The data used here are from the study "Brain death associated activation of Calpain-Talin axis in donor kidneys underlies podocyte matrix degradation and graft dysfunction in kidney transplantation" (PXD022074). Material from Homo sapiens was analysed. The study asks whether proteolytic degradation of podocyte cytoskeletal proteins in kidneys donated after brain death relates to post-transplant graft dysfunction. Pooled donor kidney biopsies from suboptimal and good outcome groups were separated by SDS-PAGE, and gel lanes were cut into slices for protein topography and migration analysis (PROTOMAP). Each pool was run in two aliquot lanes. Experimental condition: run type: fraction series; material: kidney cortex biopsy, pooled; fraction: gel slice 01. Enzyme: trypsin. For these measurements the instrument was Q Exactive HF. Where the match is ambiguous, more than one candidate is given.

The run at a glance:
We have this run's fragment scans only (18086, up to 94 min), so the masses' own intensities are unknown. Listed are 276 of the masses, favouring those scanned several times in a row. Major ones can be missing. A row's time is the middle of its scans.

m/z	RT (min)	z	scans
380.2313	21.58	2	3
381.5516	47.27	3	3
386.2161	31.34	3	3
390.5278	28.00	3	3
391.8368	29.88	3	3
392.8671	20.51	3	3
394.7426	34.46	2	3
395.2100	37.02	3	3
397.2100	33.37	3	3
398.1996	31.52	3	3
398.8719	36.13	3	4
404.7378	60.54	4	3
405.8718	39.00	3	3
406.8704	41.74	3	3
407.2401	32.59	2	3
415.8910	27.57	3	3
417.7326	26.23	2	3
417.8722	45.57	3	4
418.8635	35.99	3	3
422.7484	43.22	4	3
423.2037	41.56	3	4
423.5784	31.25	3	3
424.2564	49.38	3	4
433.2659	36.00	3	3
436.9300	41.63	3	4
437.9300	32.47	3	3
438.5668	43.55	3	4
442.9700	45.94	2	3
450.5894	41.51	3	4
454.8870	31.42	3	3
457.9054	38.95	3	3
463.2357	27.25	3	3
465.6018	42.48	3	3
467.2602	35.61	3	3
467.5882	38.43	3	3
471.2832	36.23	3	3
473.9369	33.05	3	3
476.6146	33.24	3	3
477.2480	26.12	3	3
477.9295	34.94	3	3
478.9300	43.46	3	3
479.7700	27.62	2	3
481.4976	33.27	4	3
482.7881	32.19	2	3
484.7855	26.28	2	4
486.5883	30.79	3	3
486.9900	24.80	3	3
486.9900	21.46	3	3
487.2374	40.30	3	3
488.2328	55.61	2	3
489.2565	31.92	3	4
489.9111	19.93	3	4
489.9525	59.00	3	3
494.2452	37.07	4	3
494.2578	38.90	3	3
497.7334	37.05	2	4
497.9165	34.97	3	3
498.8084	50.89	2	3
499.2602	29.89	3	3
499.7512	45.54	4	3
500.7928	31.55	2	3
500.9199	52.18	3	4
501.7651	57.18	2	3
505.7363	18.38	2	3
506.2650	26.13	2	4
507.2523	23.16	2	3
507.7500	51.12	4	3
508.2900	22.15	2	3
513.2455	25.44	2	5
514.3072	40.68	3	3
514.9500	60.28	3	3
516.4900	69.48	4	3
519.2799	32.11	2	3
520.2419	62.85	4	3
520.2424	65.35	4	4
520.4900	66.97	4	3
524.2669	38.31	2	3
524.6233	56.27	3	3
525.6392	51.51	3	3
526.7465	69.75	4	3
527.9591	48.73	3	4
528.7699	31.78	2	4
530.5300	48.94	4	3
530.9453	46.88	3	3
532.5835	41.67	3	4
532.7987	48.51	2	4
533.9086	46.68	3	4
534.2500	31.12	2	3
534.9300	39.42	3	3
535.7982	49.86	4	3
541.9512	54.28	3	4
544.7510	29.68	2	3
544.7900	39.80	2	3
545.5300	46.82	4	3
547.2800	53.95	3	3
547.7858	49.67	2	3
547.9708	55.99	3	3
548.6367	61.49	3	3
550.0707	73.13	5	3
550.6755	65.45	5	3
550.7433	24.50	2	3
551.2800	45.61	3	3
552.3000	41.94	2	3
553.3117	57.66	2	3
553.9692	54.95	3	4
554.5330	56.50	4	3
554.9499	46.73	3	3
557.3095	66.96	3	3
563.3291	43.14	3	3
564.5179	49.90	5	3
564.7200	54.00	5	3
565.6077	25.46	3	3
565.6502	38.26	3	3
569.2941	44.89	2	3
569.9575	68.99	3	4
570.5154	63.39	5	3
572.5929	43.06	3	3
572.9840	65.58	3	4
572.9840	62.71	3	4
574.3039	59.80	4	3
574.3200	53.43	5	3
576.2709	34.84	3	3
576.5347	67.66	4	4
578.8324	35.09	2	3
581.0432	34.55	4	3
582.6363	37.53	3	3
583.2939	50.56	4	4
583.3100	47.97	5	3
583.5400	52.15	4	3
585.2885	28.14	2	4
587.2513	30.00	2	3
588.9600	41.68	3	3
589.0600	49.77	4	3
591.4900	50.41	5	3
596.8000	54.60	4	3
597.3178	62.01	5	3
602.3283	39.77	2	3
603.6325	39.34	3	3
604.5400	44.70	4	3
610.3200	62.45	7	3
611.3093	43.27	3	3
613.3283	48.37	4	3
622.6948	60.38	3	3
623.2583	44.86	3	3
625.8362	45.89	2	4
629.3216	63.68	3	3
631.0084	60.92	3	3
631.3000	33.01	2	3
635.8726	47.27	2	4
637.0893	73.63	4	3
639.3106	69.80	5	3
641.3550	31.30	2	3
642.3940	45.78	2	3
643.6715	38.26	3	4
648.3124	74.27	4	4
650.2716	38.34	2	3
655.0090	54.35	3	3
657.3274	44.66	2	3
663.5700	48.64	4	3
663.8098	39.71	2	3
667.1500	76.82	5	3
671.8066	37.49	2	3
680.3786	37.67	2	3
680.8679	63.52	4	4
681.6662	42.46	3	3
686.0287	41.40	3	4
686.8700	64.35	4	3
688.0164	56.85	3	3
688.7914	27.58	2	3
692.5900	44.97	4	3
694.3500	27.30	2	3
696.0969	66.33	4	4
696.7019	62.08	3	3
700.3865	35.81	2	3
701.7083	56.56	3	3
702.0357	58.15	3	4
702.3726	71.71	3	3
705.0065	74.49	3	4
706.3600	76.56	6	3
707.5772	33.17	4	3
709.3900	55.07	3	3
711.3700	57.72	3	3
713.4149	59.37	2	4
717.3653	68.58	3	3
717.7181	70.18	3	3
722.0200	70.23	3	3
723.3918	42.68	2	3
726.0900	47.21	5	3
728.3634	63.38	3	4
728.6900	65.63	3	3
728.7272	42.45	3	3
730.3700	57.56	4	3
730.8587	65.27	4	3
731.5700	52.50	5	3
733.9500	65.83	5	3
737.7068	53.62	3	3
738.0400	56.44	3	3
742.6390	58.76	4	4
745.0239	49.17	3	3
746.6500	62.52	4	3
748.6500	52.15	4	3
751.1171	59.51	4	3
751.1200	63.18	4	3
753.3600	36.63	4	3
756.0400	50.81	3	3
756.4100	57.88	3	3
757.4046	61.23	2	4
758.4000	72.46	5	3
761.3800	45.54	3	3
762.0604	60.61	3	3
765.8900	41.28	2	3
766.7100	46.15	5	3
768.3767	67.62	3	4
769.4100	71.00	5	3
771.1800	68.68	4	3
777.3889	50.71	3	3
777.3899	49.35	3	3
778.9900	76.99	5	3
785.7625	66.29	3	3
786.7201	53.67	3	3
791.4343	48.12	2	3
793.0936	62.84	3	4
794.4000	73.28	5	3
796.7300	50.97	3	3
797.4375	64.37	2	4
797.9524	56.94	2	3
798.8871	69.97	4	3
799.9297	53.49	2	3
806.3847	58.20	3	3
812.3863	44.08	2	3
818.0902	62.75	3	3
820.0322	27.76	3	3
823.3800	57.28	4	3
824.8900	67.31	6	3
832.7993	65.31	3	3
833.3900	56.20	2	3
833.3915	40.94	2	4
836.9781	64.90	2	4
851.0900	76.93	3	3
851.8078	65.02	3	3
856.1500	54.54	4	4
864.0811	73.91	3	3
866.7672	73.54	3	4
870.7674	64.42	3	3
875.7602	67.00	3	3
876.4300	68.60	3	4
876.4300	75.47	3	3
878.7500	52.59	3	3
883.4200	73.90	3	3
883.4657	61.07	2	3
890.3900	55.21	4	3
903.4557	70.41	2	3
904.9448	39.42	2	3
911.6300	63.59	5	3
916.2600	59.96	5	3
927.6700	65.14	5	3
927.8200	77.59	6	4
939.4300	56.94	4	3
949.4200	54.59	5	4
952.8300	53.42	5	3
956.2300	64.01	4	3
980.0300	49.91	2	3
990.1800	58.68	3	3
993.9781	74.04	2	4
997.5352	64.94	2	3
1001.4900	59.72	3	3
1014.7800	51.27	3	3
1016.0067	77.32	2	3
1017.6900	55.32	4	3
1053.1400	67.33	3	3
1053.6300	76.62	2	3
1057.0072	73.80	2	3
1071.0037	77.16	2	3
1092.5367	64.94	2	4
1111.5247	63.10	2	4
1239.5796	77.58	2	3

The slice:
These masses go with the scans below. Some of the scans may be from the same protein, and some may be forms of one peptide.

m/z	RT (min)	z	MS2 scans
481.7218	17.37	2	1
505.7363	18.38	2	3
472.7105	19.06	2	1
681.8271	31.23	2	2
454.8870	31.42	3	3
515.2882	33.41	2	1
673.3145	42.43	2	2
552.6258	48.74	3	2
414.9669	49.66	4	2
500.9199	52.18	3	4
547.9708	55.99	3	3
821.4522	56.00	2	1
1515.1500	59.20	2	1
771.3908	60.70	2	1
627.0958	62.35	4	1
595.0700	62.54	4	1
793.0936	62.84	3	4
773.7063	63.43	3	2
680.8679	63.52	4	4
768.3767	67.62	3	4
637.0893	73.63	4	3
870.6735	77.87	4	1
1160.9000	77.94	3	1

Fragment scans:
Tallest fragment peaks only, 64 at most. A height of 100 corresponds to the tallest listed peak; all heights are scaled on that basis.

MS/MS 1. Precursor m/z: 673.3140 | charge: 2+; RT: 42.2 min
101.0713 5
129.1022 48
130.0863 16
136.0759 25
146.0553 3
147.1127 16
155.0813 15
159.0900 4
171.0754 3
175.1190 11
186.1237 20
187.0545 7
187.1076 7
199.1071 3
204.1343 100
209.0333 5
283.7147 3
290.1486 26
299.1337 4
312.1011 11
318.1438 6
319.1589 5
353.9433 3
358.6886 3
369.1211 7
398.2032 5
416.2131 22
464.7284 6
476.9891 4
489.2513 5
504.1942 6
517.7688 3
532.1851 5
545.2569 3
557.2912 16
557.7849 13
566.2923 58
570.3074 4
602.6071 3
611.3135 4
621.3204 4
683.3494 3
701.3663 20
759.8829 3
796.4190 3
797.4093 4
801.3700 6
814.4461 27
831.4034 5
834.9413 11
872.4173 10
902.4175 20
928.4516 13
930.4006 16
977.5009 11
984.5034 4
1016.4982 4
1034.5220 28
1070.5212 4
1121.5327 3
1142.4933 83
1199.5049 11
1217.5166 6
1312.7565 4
Top candidate: C[Pyro-carbamidomethyl]APGYLREPDGK (fair, 75%); something else (speculative, 25%)
From: Low-density lipoprotein receptor-related protein 2 (LRP2, P98164), if the peptide is right
Ions assigned: 129.1022 [y1-18]; 130.0863 [y1-17]; 136.0759 [immonium Y]; 147.1127 [y1]; 155.0813 [internal PG]; 186.1237 [y2-18]; 187.0545 [a2]; 187.1076 [y2-17]; 204.1343 [y2]; 312.1011 [b3]; 318.1438 [internal PGY]; 319.1589 [y3]; 369.1211 [b4]; 398.2032 [y4-18]; 416.2131 [y4]; 489.2513 [y8^2]; 504.1942 [a5]; 517.7688 [y9^2]; 532.1851 [b5]; 545.2569 [y5]; 557.2912 [y10-18^2]; 557.7849 [y10-17^2]; 566.2923 [y10^2]; 683.3494 [y6-18]; 701.3663 [y6]; 796.4190 [y7-18]; 797.4093 [y7-17]; 801.3700 [b7]; 814.4461 [y7]; 902.4175 [a8]; 930.4006 [b8]; 977.5009 [y8]; 1016.4982 [y9-18]; 1034.5220 [y9]; 1142.4933 [b10]; 1199.5049 [b11]

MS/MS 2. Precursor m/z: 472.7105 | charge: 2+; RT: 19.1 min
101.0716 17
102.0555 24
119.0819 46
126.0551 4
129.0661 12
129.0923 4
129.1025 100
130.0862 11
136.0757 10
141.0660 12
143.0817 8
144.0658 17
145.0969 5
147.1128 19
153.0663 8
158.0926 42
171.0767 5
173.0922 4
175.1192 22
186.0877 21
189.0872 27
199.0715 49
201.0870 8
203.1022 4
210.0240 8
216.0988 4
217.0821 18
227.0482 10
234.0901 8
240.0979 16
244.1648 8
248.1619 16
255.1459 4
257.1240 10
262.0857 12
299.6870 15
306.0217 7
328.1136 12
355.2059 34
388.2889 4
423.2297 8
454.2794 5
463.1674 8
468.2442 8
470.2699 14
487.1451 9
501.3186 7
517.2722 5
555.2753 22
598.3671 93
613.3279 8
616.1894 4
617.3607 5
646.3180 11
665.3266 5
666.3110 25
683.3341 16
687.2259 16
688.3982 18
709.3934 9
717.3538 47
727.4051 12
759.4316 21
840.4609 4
Top candidate: TC[Carbamidomethyl]QSGYTK (good, 90%)
From: Low-density lipoprotein receptor-related protein 2 (LRP2, P98164)
Ions assigned: 101.0716 [immonium Q]; 129.1025 [y1-18]; 130.0862 [y1-17]; 136.0757 [immonium Y]; 147.1128 [y1]; 234.0901 [a2]; 248.1619 [y2]; 262.0857 [b2]; 468.2442 [y4]; 555.2753 [y5]; 665.3266 [y6-18]; 666.3110 [y6-17]; 683.3341 [y6]

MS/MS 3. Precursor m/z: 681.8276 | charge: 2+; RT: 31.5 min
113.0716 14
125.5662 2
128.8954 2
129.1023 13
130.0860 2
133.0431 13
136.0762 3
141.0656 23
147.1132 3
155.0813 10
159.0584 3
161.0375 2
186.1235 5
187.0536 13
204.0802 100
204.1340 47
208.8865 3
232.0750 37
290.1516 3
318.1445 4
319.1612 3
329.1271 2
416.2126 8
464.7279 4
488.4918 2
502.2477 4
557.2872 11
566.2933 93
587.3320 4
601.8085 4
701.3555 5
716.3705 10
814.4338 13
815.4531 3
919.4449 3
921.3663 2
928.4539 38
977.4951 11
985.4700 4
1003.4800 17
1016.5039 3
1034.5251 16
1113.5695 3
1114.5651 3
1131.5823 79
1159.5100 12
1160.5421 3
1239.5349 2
Top candidate: C[Carbamidomethyl]APGYLREPDGK (firm, 99%)
From: Low-density lipoprotein receptor-related protein 2 (LRP2, P98164)
Ions assigned: 129.1023 [y1-18]; 130.0860 [y1-17]; 133.0431 [a1]; 136.0762 [immonium Y]; 147.1132 [y1]; 155.0813 [internal PG]; 186.1235 [y2-18]; 204.0802 [a2]; 204.1340 [y2]; 232.0750 [b2]; 318.1445 [internal PGY]; 319.1612 [y3]; 329.1271 [b3]; 416.2126 [y4]; 557.2872 [y10-18^2]; 566.2933 [y10^2]; 587.3320 [internal PGYLR]; 601.8085 [y11^2]; 701.3555 [y6]; 716.3705 [internal PGYLRE]; 814.4338 [y7]; 977.4951 [y8]; 1016.5039 [y9-18]; 1034.5251 [y9]; 1113.5695 [y10-18]; 1114.5651 [y10-18 13C]; 1131.5823 [y10]; 1159.5100 [b10]

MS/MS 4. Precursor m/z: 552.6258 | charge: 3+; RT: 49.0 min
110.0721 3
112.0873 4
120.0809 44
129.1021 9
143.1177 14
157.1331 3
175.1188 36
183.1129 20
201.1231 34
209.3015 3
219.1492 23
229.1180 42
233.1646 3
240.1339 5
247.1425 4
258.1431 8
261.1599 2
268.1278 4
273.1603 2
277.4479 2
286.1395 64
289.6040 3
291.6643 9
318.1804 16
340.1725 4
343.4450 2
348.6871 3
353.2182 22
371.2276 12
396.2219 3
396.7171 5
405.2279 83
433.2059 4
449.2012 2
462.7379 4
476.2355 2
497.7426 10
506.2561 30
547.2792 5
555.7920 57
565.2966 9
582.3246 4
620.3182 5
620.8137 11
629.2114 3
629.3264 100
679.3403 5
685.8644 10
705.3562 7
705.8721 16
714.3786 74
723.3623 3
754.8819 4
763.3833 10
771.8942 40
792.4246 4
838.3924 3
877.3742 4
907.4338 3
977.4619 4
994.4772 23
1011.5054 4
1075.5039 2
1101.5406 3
Top candidate: LDGLFVSDLNGGHRR (firm, 99%)
From: Low-density lipoprotein receptor-related protein 2 (LRP2, P98164)
Ions assigned: 110.0721 [immonium H]; 112.0873 [immonium R-17]; 120.0809 [immonium F]; 175.1188 [y1]; 201.1231 [a2]; 219.1492 [internal FV-28]; 229.1180 [b2]; 233.1646 [internal LF-28]; 247.1425 [internal FV]; 258.1431 [a3]; 261.1599 [internal LF]; 268.1278 [b3-18]; 286.1395 [b3]; 291.6643 [y5^2]; 318.1804 [internal GLF]; 340.1725 [y6-17^2]; 348.6871 [y6^2]; 396.7171 [y7-17^2]; 405.2279 [y7^2]; 433.2059 [internal DGLF]; 449.2012 [internal FVSD]; 462.7379 [y8^2]; 497.7426 [y9-17^2]; 506.2561 [y9^2]; 547.2792 [y10-17^2]; 555.7920 [y10^2]; 565.2966 [y5-17]; 582.3246 [y5]; 620.3182 [y11-18^2]; 620.8137 [y11-17^2]; 629.3264 [y11^2]; 679.3403 [y6-17]; 685.8644 [y12^2]; 705.8721 [y13-17^2]; 714.3786 [y13^2]; 763.3833 [y14-17^2]; 771.8942 [y14^2]; 792.4246 [y7-17]; 994.4772 [y9-17]; 1011.5054 [y9]

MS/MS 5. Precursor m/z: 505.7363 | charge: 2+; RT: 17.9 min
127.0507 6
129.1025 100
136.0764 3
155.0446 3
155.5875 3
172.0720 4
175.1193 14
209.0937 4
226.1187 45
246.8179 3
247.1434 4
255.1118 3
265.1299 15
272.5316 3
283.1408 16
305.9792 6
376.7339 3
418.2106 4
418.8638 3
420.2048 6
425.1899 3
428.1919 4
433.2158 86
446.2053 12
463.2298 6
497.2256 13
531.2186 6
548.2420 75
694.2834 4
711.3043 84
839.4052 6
Top candidate: GNKYDGSNR (firm, 99%)
From: Low-density lipoprotein receptor-related protein 2 (LRP2, P98164)
Ions assigned: 136.0764 [immonium Y]; 155.0446 [b2-17]; 172.0720 [b2]; 175.1193 [y1]; 283.1408 [b3-17]; 420.2048 [y7^2]; 433.2158 [y4]; 446.2053 [b4-17]; 463.2298 [b4]; 497.2256 [precursor-17^2]; 531.2186 [y5-17]; 548.2420 [y5]; 694.2834 [y6-17]; 711.3043 [y6]; 839.4052 [y7]

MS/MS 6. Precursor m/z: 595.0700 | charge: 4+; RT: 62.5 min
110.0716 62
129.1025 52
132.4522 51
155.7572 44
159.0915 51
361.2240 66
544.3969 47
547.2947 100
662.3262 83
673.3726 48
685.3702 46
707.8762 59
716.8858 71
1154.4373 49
Top candidate: ETIINHRLPAAESLAVDWVSR (good, 90%)
From: Low-density lipoprotein receptor-related protein 2 (LRP2, P98164)
Ions assigned: 110.0716 [immonium H]; 159.0915 [immonium W]; 361.2240 [y3]; 547.2947 [y4]; 662.3262 [y5]; 673.3726 [b12^2]; 707.8762 [b13-18^2]; 716.8858 [b13^2]

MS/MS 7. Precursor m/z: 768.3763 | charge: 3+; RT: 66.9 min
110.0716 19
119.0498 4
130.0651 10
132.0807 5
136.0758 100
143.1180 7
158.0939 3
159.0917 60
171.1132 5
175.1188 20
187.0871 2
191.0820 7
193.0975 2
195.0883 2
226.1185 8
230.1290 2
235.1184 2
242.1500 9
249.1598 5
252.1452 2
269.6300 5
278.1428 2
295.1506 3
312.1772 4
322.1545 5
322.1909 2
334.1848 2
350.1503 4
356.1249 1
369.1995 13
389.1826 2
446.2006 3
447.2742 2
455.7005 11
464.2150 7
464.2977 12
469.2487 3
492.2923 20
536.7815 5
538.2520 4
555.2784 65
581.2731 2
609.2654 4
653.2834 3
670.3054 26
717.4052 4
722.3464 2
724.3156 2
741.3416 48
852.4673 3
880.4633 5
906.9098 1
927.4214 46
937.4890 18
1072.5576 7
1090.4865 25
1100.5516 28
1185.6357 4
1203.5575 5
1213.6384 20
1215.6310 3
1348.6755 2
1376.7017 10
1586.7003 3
Top candidate: GLALHPQYGYLYWADWGHR (firm, 99%)
From: Low-density lipoprotein receptor-related protein 2 (LRP2, P98164)
Ions assigned: 110.0716 [immonium H]; 136.0758 [immonium Y]; 143.1180 [a2]; 158.0939 [y1-17]; 159.0917 [immonium W]; 171.1132 [b2]; 175.1188 [y1]; 195.0883 [internal GH]; 226.1185 [internal PQ]; 235.1184 [internal HP]; 242.1500 [b3]; 269.6300 [y4-17^2]; 278.1428 [y4^2]; 295.1506 [y2-17]; 312.1772 [y2]; 322.1545 [internal YW-28]; 350.1503 [internal YW]; 369.1995 [y3]; 389.1826 [internal PQY]; 446.2006 [internal PQYG]; 455.7005 [y7-17^2]; 464.2150 [y7^2]; 464.2977 [a5]; 469.2487 [b9^2]; 492.2923 [b5]; 538.2520 [y4-17]; 555.2784 [y4]; 609.2654 [internal PQYGY]; 653.2834 [y5-17]; 670.3054 [y5]; 717.4052 [b7]; 722.3464 [internal PQYGYL]; 724.3156 [y6-17]; 741.3416 [y6]; 852.4673 [a8]; 880.4633 [b8]; 927.4214 [y7]; 937.4890 [b9]; 1072.5576 [a10]; 1090.4865 [y8]; 1100.5516 [b10]; 1185.6357 [a11]; 1213.6384 [b11]; 1376.7017 [b12]

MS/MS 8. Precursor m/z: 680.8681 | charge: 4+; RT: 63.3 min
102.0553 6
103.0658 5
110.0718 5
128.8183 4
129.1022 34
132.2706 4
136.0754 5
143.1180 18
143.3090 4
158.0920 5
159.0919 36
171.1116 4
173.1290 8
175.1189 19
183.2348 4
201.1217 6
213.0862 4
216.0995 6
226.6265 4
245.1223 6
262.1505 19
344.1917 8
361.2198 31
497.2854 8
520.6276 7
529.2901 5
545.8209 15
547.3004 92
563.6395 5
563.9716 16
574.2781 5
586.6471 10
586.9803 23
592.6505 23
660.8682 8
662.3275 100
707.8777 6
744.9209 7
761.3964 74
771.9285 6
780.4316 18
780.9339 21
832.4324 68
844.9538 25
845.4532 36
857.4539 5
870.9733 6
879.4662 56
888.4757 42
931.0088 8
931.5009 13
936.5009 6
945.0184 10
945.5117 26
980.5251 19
Compared with scan 6, this peptide measures about 343.19 Da heavier. Recurring here: scan 6's y3, y4 and y5. Moved by the same mass, divided by the ion's charge: scan 6's b12^2 to 844.9538 (b15^2 here), b13^2 to 888.4757 (b16^2 here).
Top candidate: TNKETIINHRLPAAESLAVDWVSR (firm, 99%)
From: Low-density lipoprotein receptor-related protein 2 (LRP2, P98164)
Ions assigned: 102.0553 [immonium E]; 110.0718 [immonium H]; 143.1180 [internal AV-28]; 158.0920 [y1-17]; 159.0919 [immonium W]; 171.1116 [internal AV]; 173.1290 [internal SL-28]; 175.1189 [y1]; 201.1217 [internal SL]; 216.0995 [b2]; 245.1223 [y2-17]; 262.1505 [y2]; 344.1917 [b3]; 361.2198 [y3]; 520.6276 [b14^3]; 529.2901 [y4-18]; 547.3004 [y4]; 563.6395 [b15^3]; 574.2781 [b5]; 592.6505 [b16^3]; 660.8682 [b11^2]; 662.3275 [y5]; 744.9209 [b13^2]; 761.3964 [y6]; 771.9285 [b14-17^2]; 780.4316 [b14^2]; 780.9339 [b14^2 13C]; 832.4324 [y7]; 844.9538 [b15^2]; 845.4532 [b15^2 13C]; 879.4662 [b16-18^2]; 888.4757 [b16^2]; 936.5009 [b17-17^2]; 945.0184 [b17^2]; 945.5117 [y8]; 980.5251 [b18^2]

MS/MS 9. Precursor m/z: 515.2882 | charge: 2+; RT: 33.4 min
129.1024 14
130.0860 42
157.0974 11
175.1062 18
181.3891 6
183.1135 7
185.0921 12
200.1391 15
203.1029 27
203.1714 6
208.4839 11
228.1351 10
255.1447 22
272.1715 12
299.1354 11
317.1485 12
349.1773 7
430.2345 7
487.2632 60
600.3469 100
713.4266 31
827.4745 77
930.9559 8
Top candidate: TTNLLSQPR (firm, 99%)
From: Low-density lipoprotein receptor-related protein 2 (LRP2, P98164)
Ions assigned: 175.1062 [a2]; 185.0921 [b2-18]; 200.1391 [internal NL-28]; 203.1029 [b2]; 228.1351 [internal NL]; 255.1447 [y2-17]; 272.1715 [y2]; 299.1354 [b3-18]; 317.1485 [b3]; 430.2345 [b4]; 487.2632 [y4]; 600.3469 [y5]; 713.4266 [y6]; 827.4745 [y7]

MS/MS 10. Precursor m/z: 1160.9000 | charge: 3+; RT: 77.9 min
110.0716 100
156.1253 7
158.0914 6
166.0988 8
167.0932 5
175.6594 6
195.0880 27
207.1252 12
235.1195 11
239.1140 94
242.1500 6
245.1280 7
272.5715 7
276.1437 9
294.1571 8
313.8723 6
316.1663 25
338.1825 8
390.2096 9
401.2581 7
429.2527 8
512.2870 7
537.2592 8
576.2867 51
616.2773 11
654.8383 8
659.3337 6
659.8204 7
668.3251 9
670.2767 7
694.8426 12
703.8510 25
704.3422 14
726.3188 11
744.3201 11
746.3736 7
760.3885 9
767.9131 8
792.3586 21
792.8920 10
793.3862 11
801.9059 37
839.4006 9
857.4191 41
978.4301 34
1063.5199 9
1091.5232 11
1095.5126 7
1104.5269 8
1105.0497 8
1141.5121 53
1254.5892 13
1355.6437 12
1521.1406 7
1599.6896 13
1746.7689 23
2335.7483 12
Top candidate: HTVYDGALPHPFAITIFEDTIYWTDWNTR selected as M+1 (firm, 99%)
From: Low-density lipoprotein receptor-related protein 2 (LRP2, P98164)
Ions assigned: 110.0716 [immonium H]; 158.0914 [y1-17]; 207.1252 [internal PH-28]; 235.1195 [internal PH]; 239.1140 [b2]; 242.1500 [internal GAL]; 245.1280 [internal PF]; 316.1663 [internal PFA]; 338.1825 [b3]; 390.2096 [y3]; 429.2527 [internal PFAI]; 537.2592 [b10-18^2]; 576.2867 [y4]; 616.2773 [b5]; 659.3337 [b12-18^2]; 668.3251 [b12^2]; 694.8426 [b13-18^2]; 703.8510 [b13^2]; 726.3188 [b7-18]; 744.3201 [b7]; 760.3885 [b14^2]; 792.3586 [y6]; 801.9059 [b15-18^2]; 839.4006 [b8-18]; 857.4191 [b8]; 978.4301 [y7]; 1091.5232 [b10]; 1104.5269 [b20-18^2]; 1141.5121 [y8]; 1254.5892 [y9]; 1355.6437 [y10]; 1599.6896 [y12]; 1746.7689 [y13]

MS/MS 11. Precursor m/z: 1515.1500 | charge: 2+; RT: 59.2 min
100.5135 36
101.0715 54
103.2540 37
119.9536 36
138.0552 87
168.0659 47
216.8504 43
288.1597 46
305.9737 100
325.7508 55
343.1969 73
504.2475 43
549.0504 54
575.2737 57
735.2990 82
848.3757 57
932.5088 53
Top candidate: TLQLSGSTYC[Carbamidomethyl]MPMC[Carbamidomethyl]SSTQFLC[Carbamidomethyl]ANNEK selected as M+1 (tentative, 50%); TLQLSGSTYC[Carbamidomethyl]MPMC[Carbamidomethyl]SSTQ[Deamidated]FLC[Carbamidomethyl]ANNEK (speculative, 5%); something else (tentative, 45%)
The extra dalton could be deamidation or an isotope peak.
From: Low-density lipoprotein receptor-related protein 2 (LRP2, P98164), if the peptide is right
Ions assigned under the best match: 101.0715 [immonium Q]; 343.1969 [b3]; 504.2475 [y4]; 575.2737 [y5]; 735.2990 [y6]

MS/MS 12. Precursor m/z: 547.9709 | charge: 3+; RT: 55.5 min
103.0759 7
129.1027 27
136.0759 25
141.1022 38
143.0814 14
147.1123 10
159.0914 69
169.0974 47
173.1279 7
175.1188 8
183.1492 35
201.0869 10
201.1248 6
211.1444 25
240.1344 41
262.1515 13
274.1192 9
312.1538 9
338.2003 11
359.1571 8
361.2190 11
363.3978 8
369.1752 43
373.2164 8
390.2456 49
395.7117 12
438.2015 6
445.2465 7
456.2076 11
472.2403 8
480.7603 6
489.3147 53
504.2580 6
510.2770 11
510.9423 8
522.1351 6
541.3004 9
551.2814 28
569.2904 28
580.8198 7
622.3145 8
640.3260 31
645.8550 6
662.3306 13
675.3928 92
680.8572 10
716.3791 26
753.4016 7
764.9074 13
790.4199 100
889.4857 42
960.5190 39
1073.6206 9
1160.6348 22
Top candidate: LPAAESLAVDWVSRK (firm, 99%)
From: Low-density lipoprotein receptor-related protein 2 (LRP2, P98164)
Ions assigned: 129.1027 [y1-18]; 141.1022 [internal PA-28]; 143.0814 [internal AA]; 147.1123 [y1]; 159.0914 [immonium W]; 169.0974 [internal PA]; 173.1279 [internal SL-28]; 183.1492 [a2]; 201.0869 [internal AE]; 201.1248 [internal SL]; 211.1444 [b2]; 240.1344 [internal PAA]; 338.2003 [y5^2]; 359.1571 [internal AAES]; 369.1752 [internal PAAE]; 373.2164 [y3-17]; 390.2456 [y3]; 395.7117 [y6^2]; 445.2465 [y7^2]; 456.2076 [internal PAAES]; 480.7603 [y8^2]; 489.3147 [y4]; 510.2770 [y14^3]; 551.2814 [b6-18]; 569.2904 [b6]; 580.8198 [y10^2]; 675.3928 [y5]; 680.8572 [y12^2]; 716.3791 [y13^2]; 753.4016 [b8]; 764.9074 [y14^2]; 790.4199 [y6]; 889.4857 [y7]; 960.5190 [y8]; 1073.6206 [y9]; 1160.6348 [y10]

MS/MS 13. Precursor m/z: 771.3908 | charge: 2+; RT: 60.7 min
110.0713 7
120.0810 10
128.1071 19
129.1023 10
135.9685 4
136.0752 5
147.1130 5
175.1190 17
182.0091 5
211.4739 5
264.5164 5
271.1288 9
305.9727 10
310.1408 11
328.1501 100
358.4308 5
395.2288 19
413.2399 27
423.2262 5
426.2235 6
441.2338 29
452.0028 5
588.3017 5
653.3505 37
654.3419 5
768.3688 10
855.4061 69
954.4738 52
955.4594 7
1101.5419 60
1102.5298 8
Top candidate: [Acetyl]-LDGLFVSDLNGGHR (good, 90%)
From: Low-density lipoprotein receptor-related protein 2 (LRP2, P98164)
Ions assigned: 110.0713 [immonium H]; 120.0810 [immonium F]; 128.1071 [a1]; 175.1190 [y1]; 271.1288 [b2]; 310.1408 [b3-18]; 328.1501 [b3]; 413.2399 [a4]; 423.2262 [b4-18]; 426.2235 [y4]; 441.2338 [b4]; 588.3017 [b5]; 653.3505 [y6]; 768.3688 [y7]; 855.4061 [y8]; 954.4738 [y9]; 1101.5419 [y10]

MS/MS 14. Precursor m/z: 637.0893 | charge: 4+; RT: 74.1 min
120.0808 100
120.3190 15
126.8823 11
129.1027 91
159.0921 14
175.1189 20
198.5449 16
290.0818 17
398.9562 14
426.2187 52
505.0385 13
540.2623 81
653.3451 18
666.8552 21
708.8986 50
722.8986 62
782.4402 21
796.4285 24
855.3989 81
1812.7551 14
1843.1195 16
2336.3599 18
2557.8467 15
Relative to scan 13, the neutral mass is about 1003.56 Da heavier. The peaks in common include that scan's y1, y4, y6 and y8.
Top candidate: KLYWLDARLDGLFVSDLNGGHR (good, 90%)
From: Low-density lipoprotein receptor-related protein 2 (LRP2, P98164)
Ions assigned: 120.0808 [immonium F]; 159.0921 [immonium W]; 175.1189 [y1]; 426.2187 [y4]; 540.2623 [y5]; 653.3451 [y6]; 722.8986 [b12^2]; 796.4285 [b13^2]; 855.3989 [y8]

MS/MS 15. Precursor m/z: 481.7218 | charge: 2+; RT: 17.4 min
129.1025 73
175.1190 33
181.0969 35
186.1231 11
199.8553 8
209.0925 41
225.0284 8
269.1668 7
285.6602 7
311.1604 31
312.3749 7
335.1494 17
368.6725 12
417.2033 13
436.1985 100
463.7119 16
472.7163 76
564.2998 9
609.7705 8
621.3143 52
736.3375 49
Top candidate: EPDGKTC[Carbamidomethyl]R (firm, 99%)
From: Low-density lipoprotein receptor-related protein 2 (LRP2, P98164)
Ions assigned: 175.1190 [y1]; 186.1231 [internal GK]; 209.0925 [b2-18]; 311.1604 [y5^2]; 335.1494 [y2]; 368.6725 [y6^2]; 417.2033 [y7^2]; 436.1985 [y3]; 472.7163 [precursor-18^2]; 564.2998 [y4]; 621.3143 [y5]; 736.3375 [y6]

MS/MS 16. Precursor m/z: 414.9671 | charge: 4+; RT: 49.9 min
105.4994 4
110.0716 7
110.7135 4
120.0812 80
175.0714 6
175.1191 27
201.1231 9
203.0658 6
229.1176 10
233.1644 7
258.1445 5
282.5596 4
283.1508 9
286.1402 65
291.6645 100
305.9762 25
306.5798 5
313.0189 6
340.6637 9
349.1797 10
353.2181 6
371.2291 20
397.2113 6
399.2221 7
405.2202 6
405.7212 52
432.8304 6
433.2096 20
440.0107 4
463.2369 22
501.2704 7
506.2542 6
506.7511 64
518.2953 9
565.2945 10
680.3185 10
Against scan 4, this peptide measures about 0.98 Da heavier. Recurring here: scan 4's b2, b3, y1 and y5^2. Shifted by that mass, divided by the ion's charge: that scan's y6^2 to 349.1797, y7^2 to 405.7212, y8^2 to 463.2369, y9^2 to 506.7511.
Top candidate: LDGLFVSDLN[Deamidated]GGHRR (firm, 99%)
From: Low-density lipoprotein receptor-related protein 2 (LRP2, P98164)
Ions assigned: 110.0716 [immonium H]; 120.0812 [immonium F]; 175.0714 [internal SD-28]; 175.1191 [y1]; 201.1231 [a2]; 203.0658 [internal SD]; 229.1176 [b2]; 258.1445 [a3]; 283.1508 [y5-17^2]; 286.1402 [b3]; 291.6645 [y5^2]; 340.6637 [y6-17^2]; 349.1797 [y6^2]; 371.2291 [a4]; 397.2113 [y7-17^2]; 399.2221 [b4]; 405.7212 [y7^2]; 433.2096 [internal DGLF]; 463.2369 [y8^2]; 506.7511 [y9^2]; 565.2945 [y5-17]; 680.3185 [y6-17]

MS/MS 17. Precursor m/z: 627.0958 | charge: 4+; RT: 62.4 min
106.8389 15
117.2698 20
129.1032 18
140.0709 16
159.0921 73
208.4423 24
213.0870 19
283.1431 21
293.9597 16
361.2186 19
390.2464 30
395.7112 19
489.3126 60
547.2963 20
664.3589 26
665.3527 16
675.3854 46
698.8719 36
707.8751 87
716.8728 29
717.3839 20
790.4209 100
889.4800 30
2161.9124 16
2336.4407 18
Relative to scan 6, this peptide measures about 128.10 Da heavier. Shared peaks include scan 6's b13^2. Moved by the same mass: scan 6's y4 to 675.3854 (y5 here), y5 to 790.4209 (y6 here).
Top candidate: ETIINHRLPAAESLAVDWVSRK (good, 90%)
From: Low-density lipoprotein receptor-related protein 2 (LRP2, P98164)
Ions assigned: 159.0921 [immonium W]; 213.0870 [b2-18]; 390.2464 [y3]; 395.7112 [y6^2]; 489.3126 [y4]; 664.3589 [b12-18^2]; 675.3854 [y5]; 707.8751 [b13-18^2]; 716.8728 [b13^2]; 790.4209 [y6]; 889.4800 [y7]

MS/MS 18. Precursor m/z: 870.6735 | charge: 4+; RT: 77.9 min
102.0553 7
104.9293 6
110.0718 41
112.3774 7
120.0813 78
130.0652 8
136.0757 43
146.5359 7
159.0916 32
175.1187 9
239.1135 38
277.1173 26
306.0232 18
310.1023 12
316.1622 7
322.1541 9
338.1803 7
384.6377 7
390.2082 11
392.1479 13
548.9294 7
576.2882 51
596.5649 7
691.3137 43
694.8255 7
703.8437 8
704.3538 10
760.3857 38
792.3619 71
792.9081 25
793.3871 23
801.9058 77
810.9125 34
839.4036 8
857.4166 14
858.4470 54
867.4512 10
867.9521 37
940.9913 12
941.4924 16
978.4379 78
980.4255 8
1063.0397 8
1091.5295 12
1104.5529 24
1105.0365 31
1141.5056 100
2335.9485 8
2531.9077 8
Top candidate: HTVYDGALPHPFAITIFEDTIYWTDWNTR (firm, 99%)
From: Low-density lipoprotein receptor-related protein 2 (LRP2, P98164)
Ions assigned: 102.0553 [immonium E]; 110.0718 [immonium H]; 120.0813 [immonium F]; 136.0757 [immonium Y]; 159.0916 [immonium W]; 175.1187 [y1]; 239.1135 [b2]; 277.1173 [internal FE]; 316.1622 [internal PFA]; 338.1803 [b3]; 390.2082 [y3]; 392.1479 [internal FED]; 576.2882 [y4]; 691.3137 [y5]; 703.8437 [b13^2]; 760.3857 [b14^2]; 792.3619 [y6]; 801.9058 [b15-18^2]; 810.9125 [b15^2]; 839.4036 [b8-18]; 857.4166 [b8]; 858.4470 [b16-18^2]; 867.4512 [b16^2]; 940.9913 [b17^2]; 941.4924 [b17^2 13C]; 978.4379 [y7]; 1091.5295 [b10]; 1104.5529 [b20-18^2]; 1141.5056 [y8]

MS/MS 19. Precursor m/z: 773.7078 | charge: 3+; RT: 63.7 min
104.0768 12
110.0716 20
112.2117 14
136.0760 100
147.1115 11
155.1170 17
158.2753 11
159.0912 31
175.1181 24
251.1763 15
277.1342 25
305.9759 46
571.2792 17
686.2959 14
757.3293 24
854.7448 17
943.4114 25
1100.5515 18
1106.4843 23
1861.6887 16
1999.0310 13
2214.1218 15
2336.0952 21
Top candidate: GLALHPQYGYLYWADW[Oxidation]GHR (speculative, 35%); something else (fair, 65%)
From: Low-density lipoprotein receptor-related protein 2 (LRP2, P98164), if the peptide is right
Ions assigned: 110.0716 [immonium H]; 136.0760 [immonium Y]; 159.0912 [immonium W]; 175.1181 [y1]; 571.2792 [y4]; 686.2959 [y5]; 757.3293 [y6]; 943.4114 [y7]; 1100.5515 [b10]; 1106.4843 [y8]

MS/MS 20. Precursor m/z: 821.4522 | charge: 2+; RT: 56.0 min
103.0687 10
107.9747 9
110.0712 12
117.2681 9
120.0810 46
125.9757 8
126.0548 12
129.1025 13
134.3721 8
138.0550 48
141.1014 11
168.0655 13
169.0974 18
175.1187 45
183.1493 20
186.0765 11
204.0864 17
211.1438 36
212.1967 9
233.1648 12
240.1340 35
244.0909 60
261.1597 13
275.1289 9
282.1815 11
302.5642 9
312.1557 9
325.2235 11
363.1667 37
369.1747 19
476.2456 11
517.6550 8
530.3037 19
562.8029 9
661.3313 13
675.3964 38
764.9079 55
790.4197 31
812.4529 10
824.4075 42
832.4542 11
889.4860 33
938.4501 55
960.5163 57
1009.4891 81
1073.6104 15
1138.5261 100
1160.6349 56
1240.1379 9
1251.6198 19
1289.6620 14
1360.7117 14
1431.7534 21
The same neutral mass as scan 12, in a different charge state and at about the same time. Shared peaks include that scan's b2, y5, y6, y7, y8, y9, y10 and y14^2.
Top candidate: LPAAESLAVDWVSRK (firm, 99%)
From: Low-density lipoprotein receptor-related protein 2 (LRP2, P98164)
Ions assigned: 129.1025 [y1-18]; 183.1493 [a2]; 211.1438 [b2]; 240.1340 [internal PAA]; 282.1815 [b3]; 369.1747 [internal PAAE]; 675.3964 [y5]; 764.9079 [y14^2]; 790.4197 [y6]; 812.4529 [precursor-18^2]; 889.4860 [y7]; 960.5163 [y8]; 1073.6104 [y9]; 1160.6349 [y10]; 1289.6620 [y11]; 1360.7117 [y12]; 1431.7534 [y13]
Further peaks fit a co-eluting peptide: AGDFLEANYMNLQR, 2+, precursor 821.39. Ions: 175.1187 [y1]; 244.0909 [b3]; 530.3037 [y4]; 824.4075 [y6]; 938.4501 [y7]; 1009.4891 [y8]; 1138.5261 [y9]; 1251.6198 [y10]

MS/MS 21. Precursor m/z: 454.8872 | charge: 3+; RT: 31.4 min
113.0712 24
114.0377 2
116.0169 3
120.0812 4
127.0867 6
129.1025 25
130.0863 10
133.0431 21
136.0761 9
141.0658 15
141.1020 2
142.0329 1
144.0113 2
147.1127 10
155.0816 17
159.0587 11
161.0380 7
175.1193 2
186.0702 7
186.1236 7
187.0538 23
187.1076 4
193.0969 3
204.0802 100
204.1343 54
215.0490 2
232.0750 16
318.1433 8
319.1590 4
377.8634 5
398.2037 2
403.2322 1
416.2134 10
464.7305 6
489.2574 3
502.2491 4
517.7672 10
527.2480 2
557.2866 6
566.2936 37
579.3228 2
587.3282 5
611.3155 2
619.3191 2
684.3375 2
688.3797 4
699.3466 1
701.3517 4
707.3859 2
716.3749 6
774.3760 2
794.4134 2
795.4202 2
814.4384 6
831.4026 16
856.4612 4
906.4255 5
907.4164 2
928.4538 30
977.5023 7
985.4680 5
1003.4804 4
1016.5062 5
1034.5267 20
The same neutral mass as scan 3, in a different charge state and at about the same time. The peaks in common include that scan's y2, y3, y4, y6, y7, y8, y9 and y10^2.
Top candidate: C[Carbamidomethyl]APGYLREPDGK (firm, 99%)
From: Low-density lipoprotein receptor-related protein 2 (LRP2, P98164)
Ions assigned: 127.0867 [internal PG-28]; 129.1025 [y1-18]; 130.0863 [y1-17]; 133.0431 [a1]; 136.0761 [immonium Y]; 147.1127 [y1]; 155.0816 [internal PG]; 186.1236 [y2-18]; 187.1076 [y2-17]; 204.0802 [a2]; 204.1343 [y2]; 232.0750 [b2]; 318.1433 [internal PGY]; 319.1590 [y3]; 377.8634 [y10^3]; 398.2037 [y4-18]; 416.2134 [y4]; 489.2574 [y8^2]; 517.7672 [y9^2]; 527.2480 [y5-18]; 557.2866 [y10-18^2]; 566.2936 [y10^2]; 587.3282 [internal PGYLR]; 684.3375 [y6-17]; 701.3517 [y6]; 716.3749 [internal PGYLRE]; 814.4384 [y7]; 977.5023 [y8]; 1016.5062 [y9-18]; 1034.5267 [y9]

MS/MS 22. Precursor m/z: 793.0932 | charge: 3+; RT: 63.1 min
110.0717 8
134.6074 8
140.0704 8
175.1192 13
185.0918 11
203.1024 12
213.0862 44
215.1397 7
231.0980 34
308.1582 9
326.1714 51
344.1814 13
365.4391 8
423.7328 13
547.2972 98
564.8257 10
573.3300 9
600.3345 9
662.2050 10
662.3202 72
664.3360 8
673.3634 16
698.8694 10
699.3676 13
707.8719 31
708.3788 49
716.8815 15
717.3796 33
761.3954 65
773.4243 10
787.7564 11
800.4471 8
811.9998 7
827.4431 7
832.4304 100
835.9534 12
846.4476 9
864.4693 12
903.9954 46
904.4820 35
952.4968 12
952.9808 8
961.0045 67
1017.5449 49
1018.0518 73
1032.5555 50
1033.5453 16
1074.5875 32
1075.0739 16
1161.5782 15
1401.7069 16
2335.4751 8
Same neutral mass as scan 6, at another charge. The peaks in common include that scan's b12^2, b13^2, y4 and y5.
Top candidate: ETIINHRLPAAESLAVDWVSR (firm, 99%)
From: Low-density lipoprotein receptor-related protein 2 (LRP2, P98164)
Ions assigned: 110.0717 [immonium H]; 175.1192 [y1]; 203.1024 [a2]; 213.0862 [b2-18]; 215.1397 [internal TI]; 231.0980 [b2]; 326.1714 [b3-18]; 344.1814 [b3]; 423.7328 [b7-18^2]; 547.2972 [y4]; 573.3300 [b10^2]; 600.3345 [b11-17^2]; 662.3202 [y5]; 673.3634 [b12^2]; 707.8719 [b13-18^2]; 708.3788 [b6]; 716.8815 [b13^2]; 761.3954 [y6]; 773.4243 [b14^2]; 832.4304 [y7]; 846.4476 [b7-18]; 864.4693 [b7]; 903.9954 [y16^2]; 952.4968 [y17-17^2]; 961.0045 [y17^2]; 1017.5449 [y18^2]; 1018.0518 [y18^2 13C]; 1032.5555 [y9]; 1074.5875 [b9]; 1161.5782 [y10]

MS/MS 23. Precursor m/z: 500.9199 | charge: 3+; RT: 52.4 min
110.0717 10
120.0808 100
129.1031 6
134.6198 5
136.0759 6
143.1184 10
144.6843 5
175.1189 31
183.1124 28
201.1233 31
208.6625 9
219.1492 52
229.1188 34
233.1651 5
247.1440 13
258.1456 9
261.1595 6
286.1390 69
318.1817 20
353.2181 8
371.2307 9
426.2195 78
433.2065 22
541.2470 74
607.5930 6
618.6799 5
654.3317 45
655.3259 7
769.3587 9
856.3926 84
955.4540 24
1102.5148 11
Against scan 16, the neutral mass is about 156.10 Da lighter. The peaks in common include scan 16's b2, b3 and y1.
Top candidate: LDGLFVSDLN[Deamidated]GGHR (firm, 99%)
From: Low-density lipoprotein receptor-related protein 2 (LRP2, P98164)
Ions assigned: 110.0717 [immonium H]; 120.0808 [immonium F]; 175.1189 [y1]; 201.1233 [a2]; 219.1492 [internal FV-28]; 229.1188 [b2]; 233.1651 [internal LF-28]; 247.1440 [internal FV]; 258.1456 [a3]; 261.1595 [internal LF]; 286.1390 [b3]; 318.1817 [internal GLF]; 426.2195 [y4]; 433.2065 [internal DGLF]; 541.2470 [y5]; 654.3317 [y6]; 769.3587 [y7]; 856.3926 [y8]; 955.4540 [y9]; 1102.5148 [y10]

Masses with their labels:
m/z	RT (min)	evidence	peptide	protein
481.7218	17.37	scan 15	EPDGKTC[Carbamidomethyl]R	LRP2
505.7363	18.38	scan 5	GNKYDGSNR	LRP2
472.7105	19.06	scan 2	TC[Carbamidomethyl]QSGYTK	LRP2
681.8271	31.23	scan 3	C[Carbamidomethyl]APGYLREPDGK	LRP2
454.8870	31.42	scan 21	C[Carbamidomethyl]APGYLREPDGK	LRP2
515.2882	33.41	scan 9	TTNLLSQPR	LRP2
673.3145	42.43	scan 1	C[Pyro-carbamidomethyl]APGYLREPDGK (uncertain)	LRP2, if the peptide is right
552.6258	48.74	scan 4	LDGLFVSDLNGGHRR	LRP2
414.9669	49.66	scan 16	LDGLFVSDLN[Deamidated]GGHRR	LRP2
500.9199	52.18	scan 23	LDGLFVSDLN[Deamidated]GGHR	LRP2
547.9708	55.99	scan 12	LPAAESLAVDWVSRK	LRP2
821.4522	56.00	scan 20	LPAAESLAVDWVSRK	LRP2
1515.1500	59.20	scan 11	TLQLSGSTYC[Carbamidomethyl]MPMC[Carbamidomethyl]SSTQFLC[Carbamidomethyl]ANNEK selected as M+1 (uncertain)	LRP2, if the peptide is right
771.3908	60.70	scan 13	[Acetyl]-LDGLFVSDLNGGHR	LRP2
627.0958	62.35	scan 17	ETIINHRLPAAESLAVDWVSRK	LRP2
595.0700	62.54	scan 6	ETIINHRLPAAESLAVDWVSR	LRP2
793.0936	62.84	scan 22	ETIINHRLPAAESLAVDWVSR	LRP2
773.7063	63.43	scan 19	GLALHPQYGYLYWADW[Oxidation]GHR (only a guess)	LRP2, if the peptide is right
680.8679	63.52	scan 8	TNKETIINHRLPAAESLAVDWVSR	LRP2
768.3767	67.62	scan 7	GLALHPQYGYLYWADWGHR	LRP2
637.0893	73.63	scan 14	KLYWLDARLDGLFVSDLNGGHR	LRP2
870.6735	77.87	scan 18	HTVYDGALPHPFAITIFEDTIYWTDWNTR	LRP2
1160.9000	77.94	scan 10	HTVYDGALPHPFAITIFEDTIYWTDWNTR selected as M+1	LRP2

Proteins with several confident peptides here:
- Scans 2, 3, 4, 5, 6, 7, 8, 9, 10, 12, 13, 14, 15, 16, 17, 18, 20, 21, 22 and 23: 14 peptides of Low-density lipoprotein receptor-related protein 2 (LRP2, P98164). These scans cover residues 2630-2638, 2821-2828, 3178-3192, 3259-3305, 3325-3343, 3400-3428 and 3433-3441 of its 4655 residues. Scans 1, 11 and 19 may belong here too.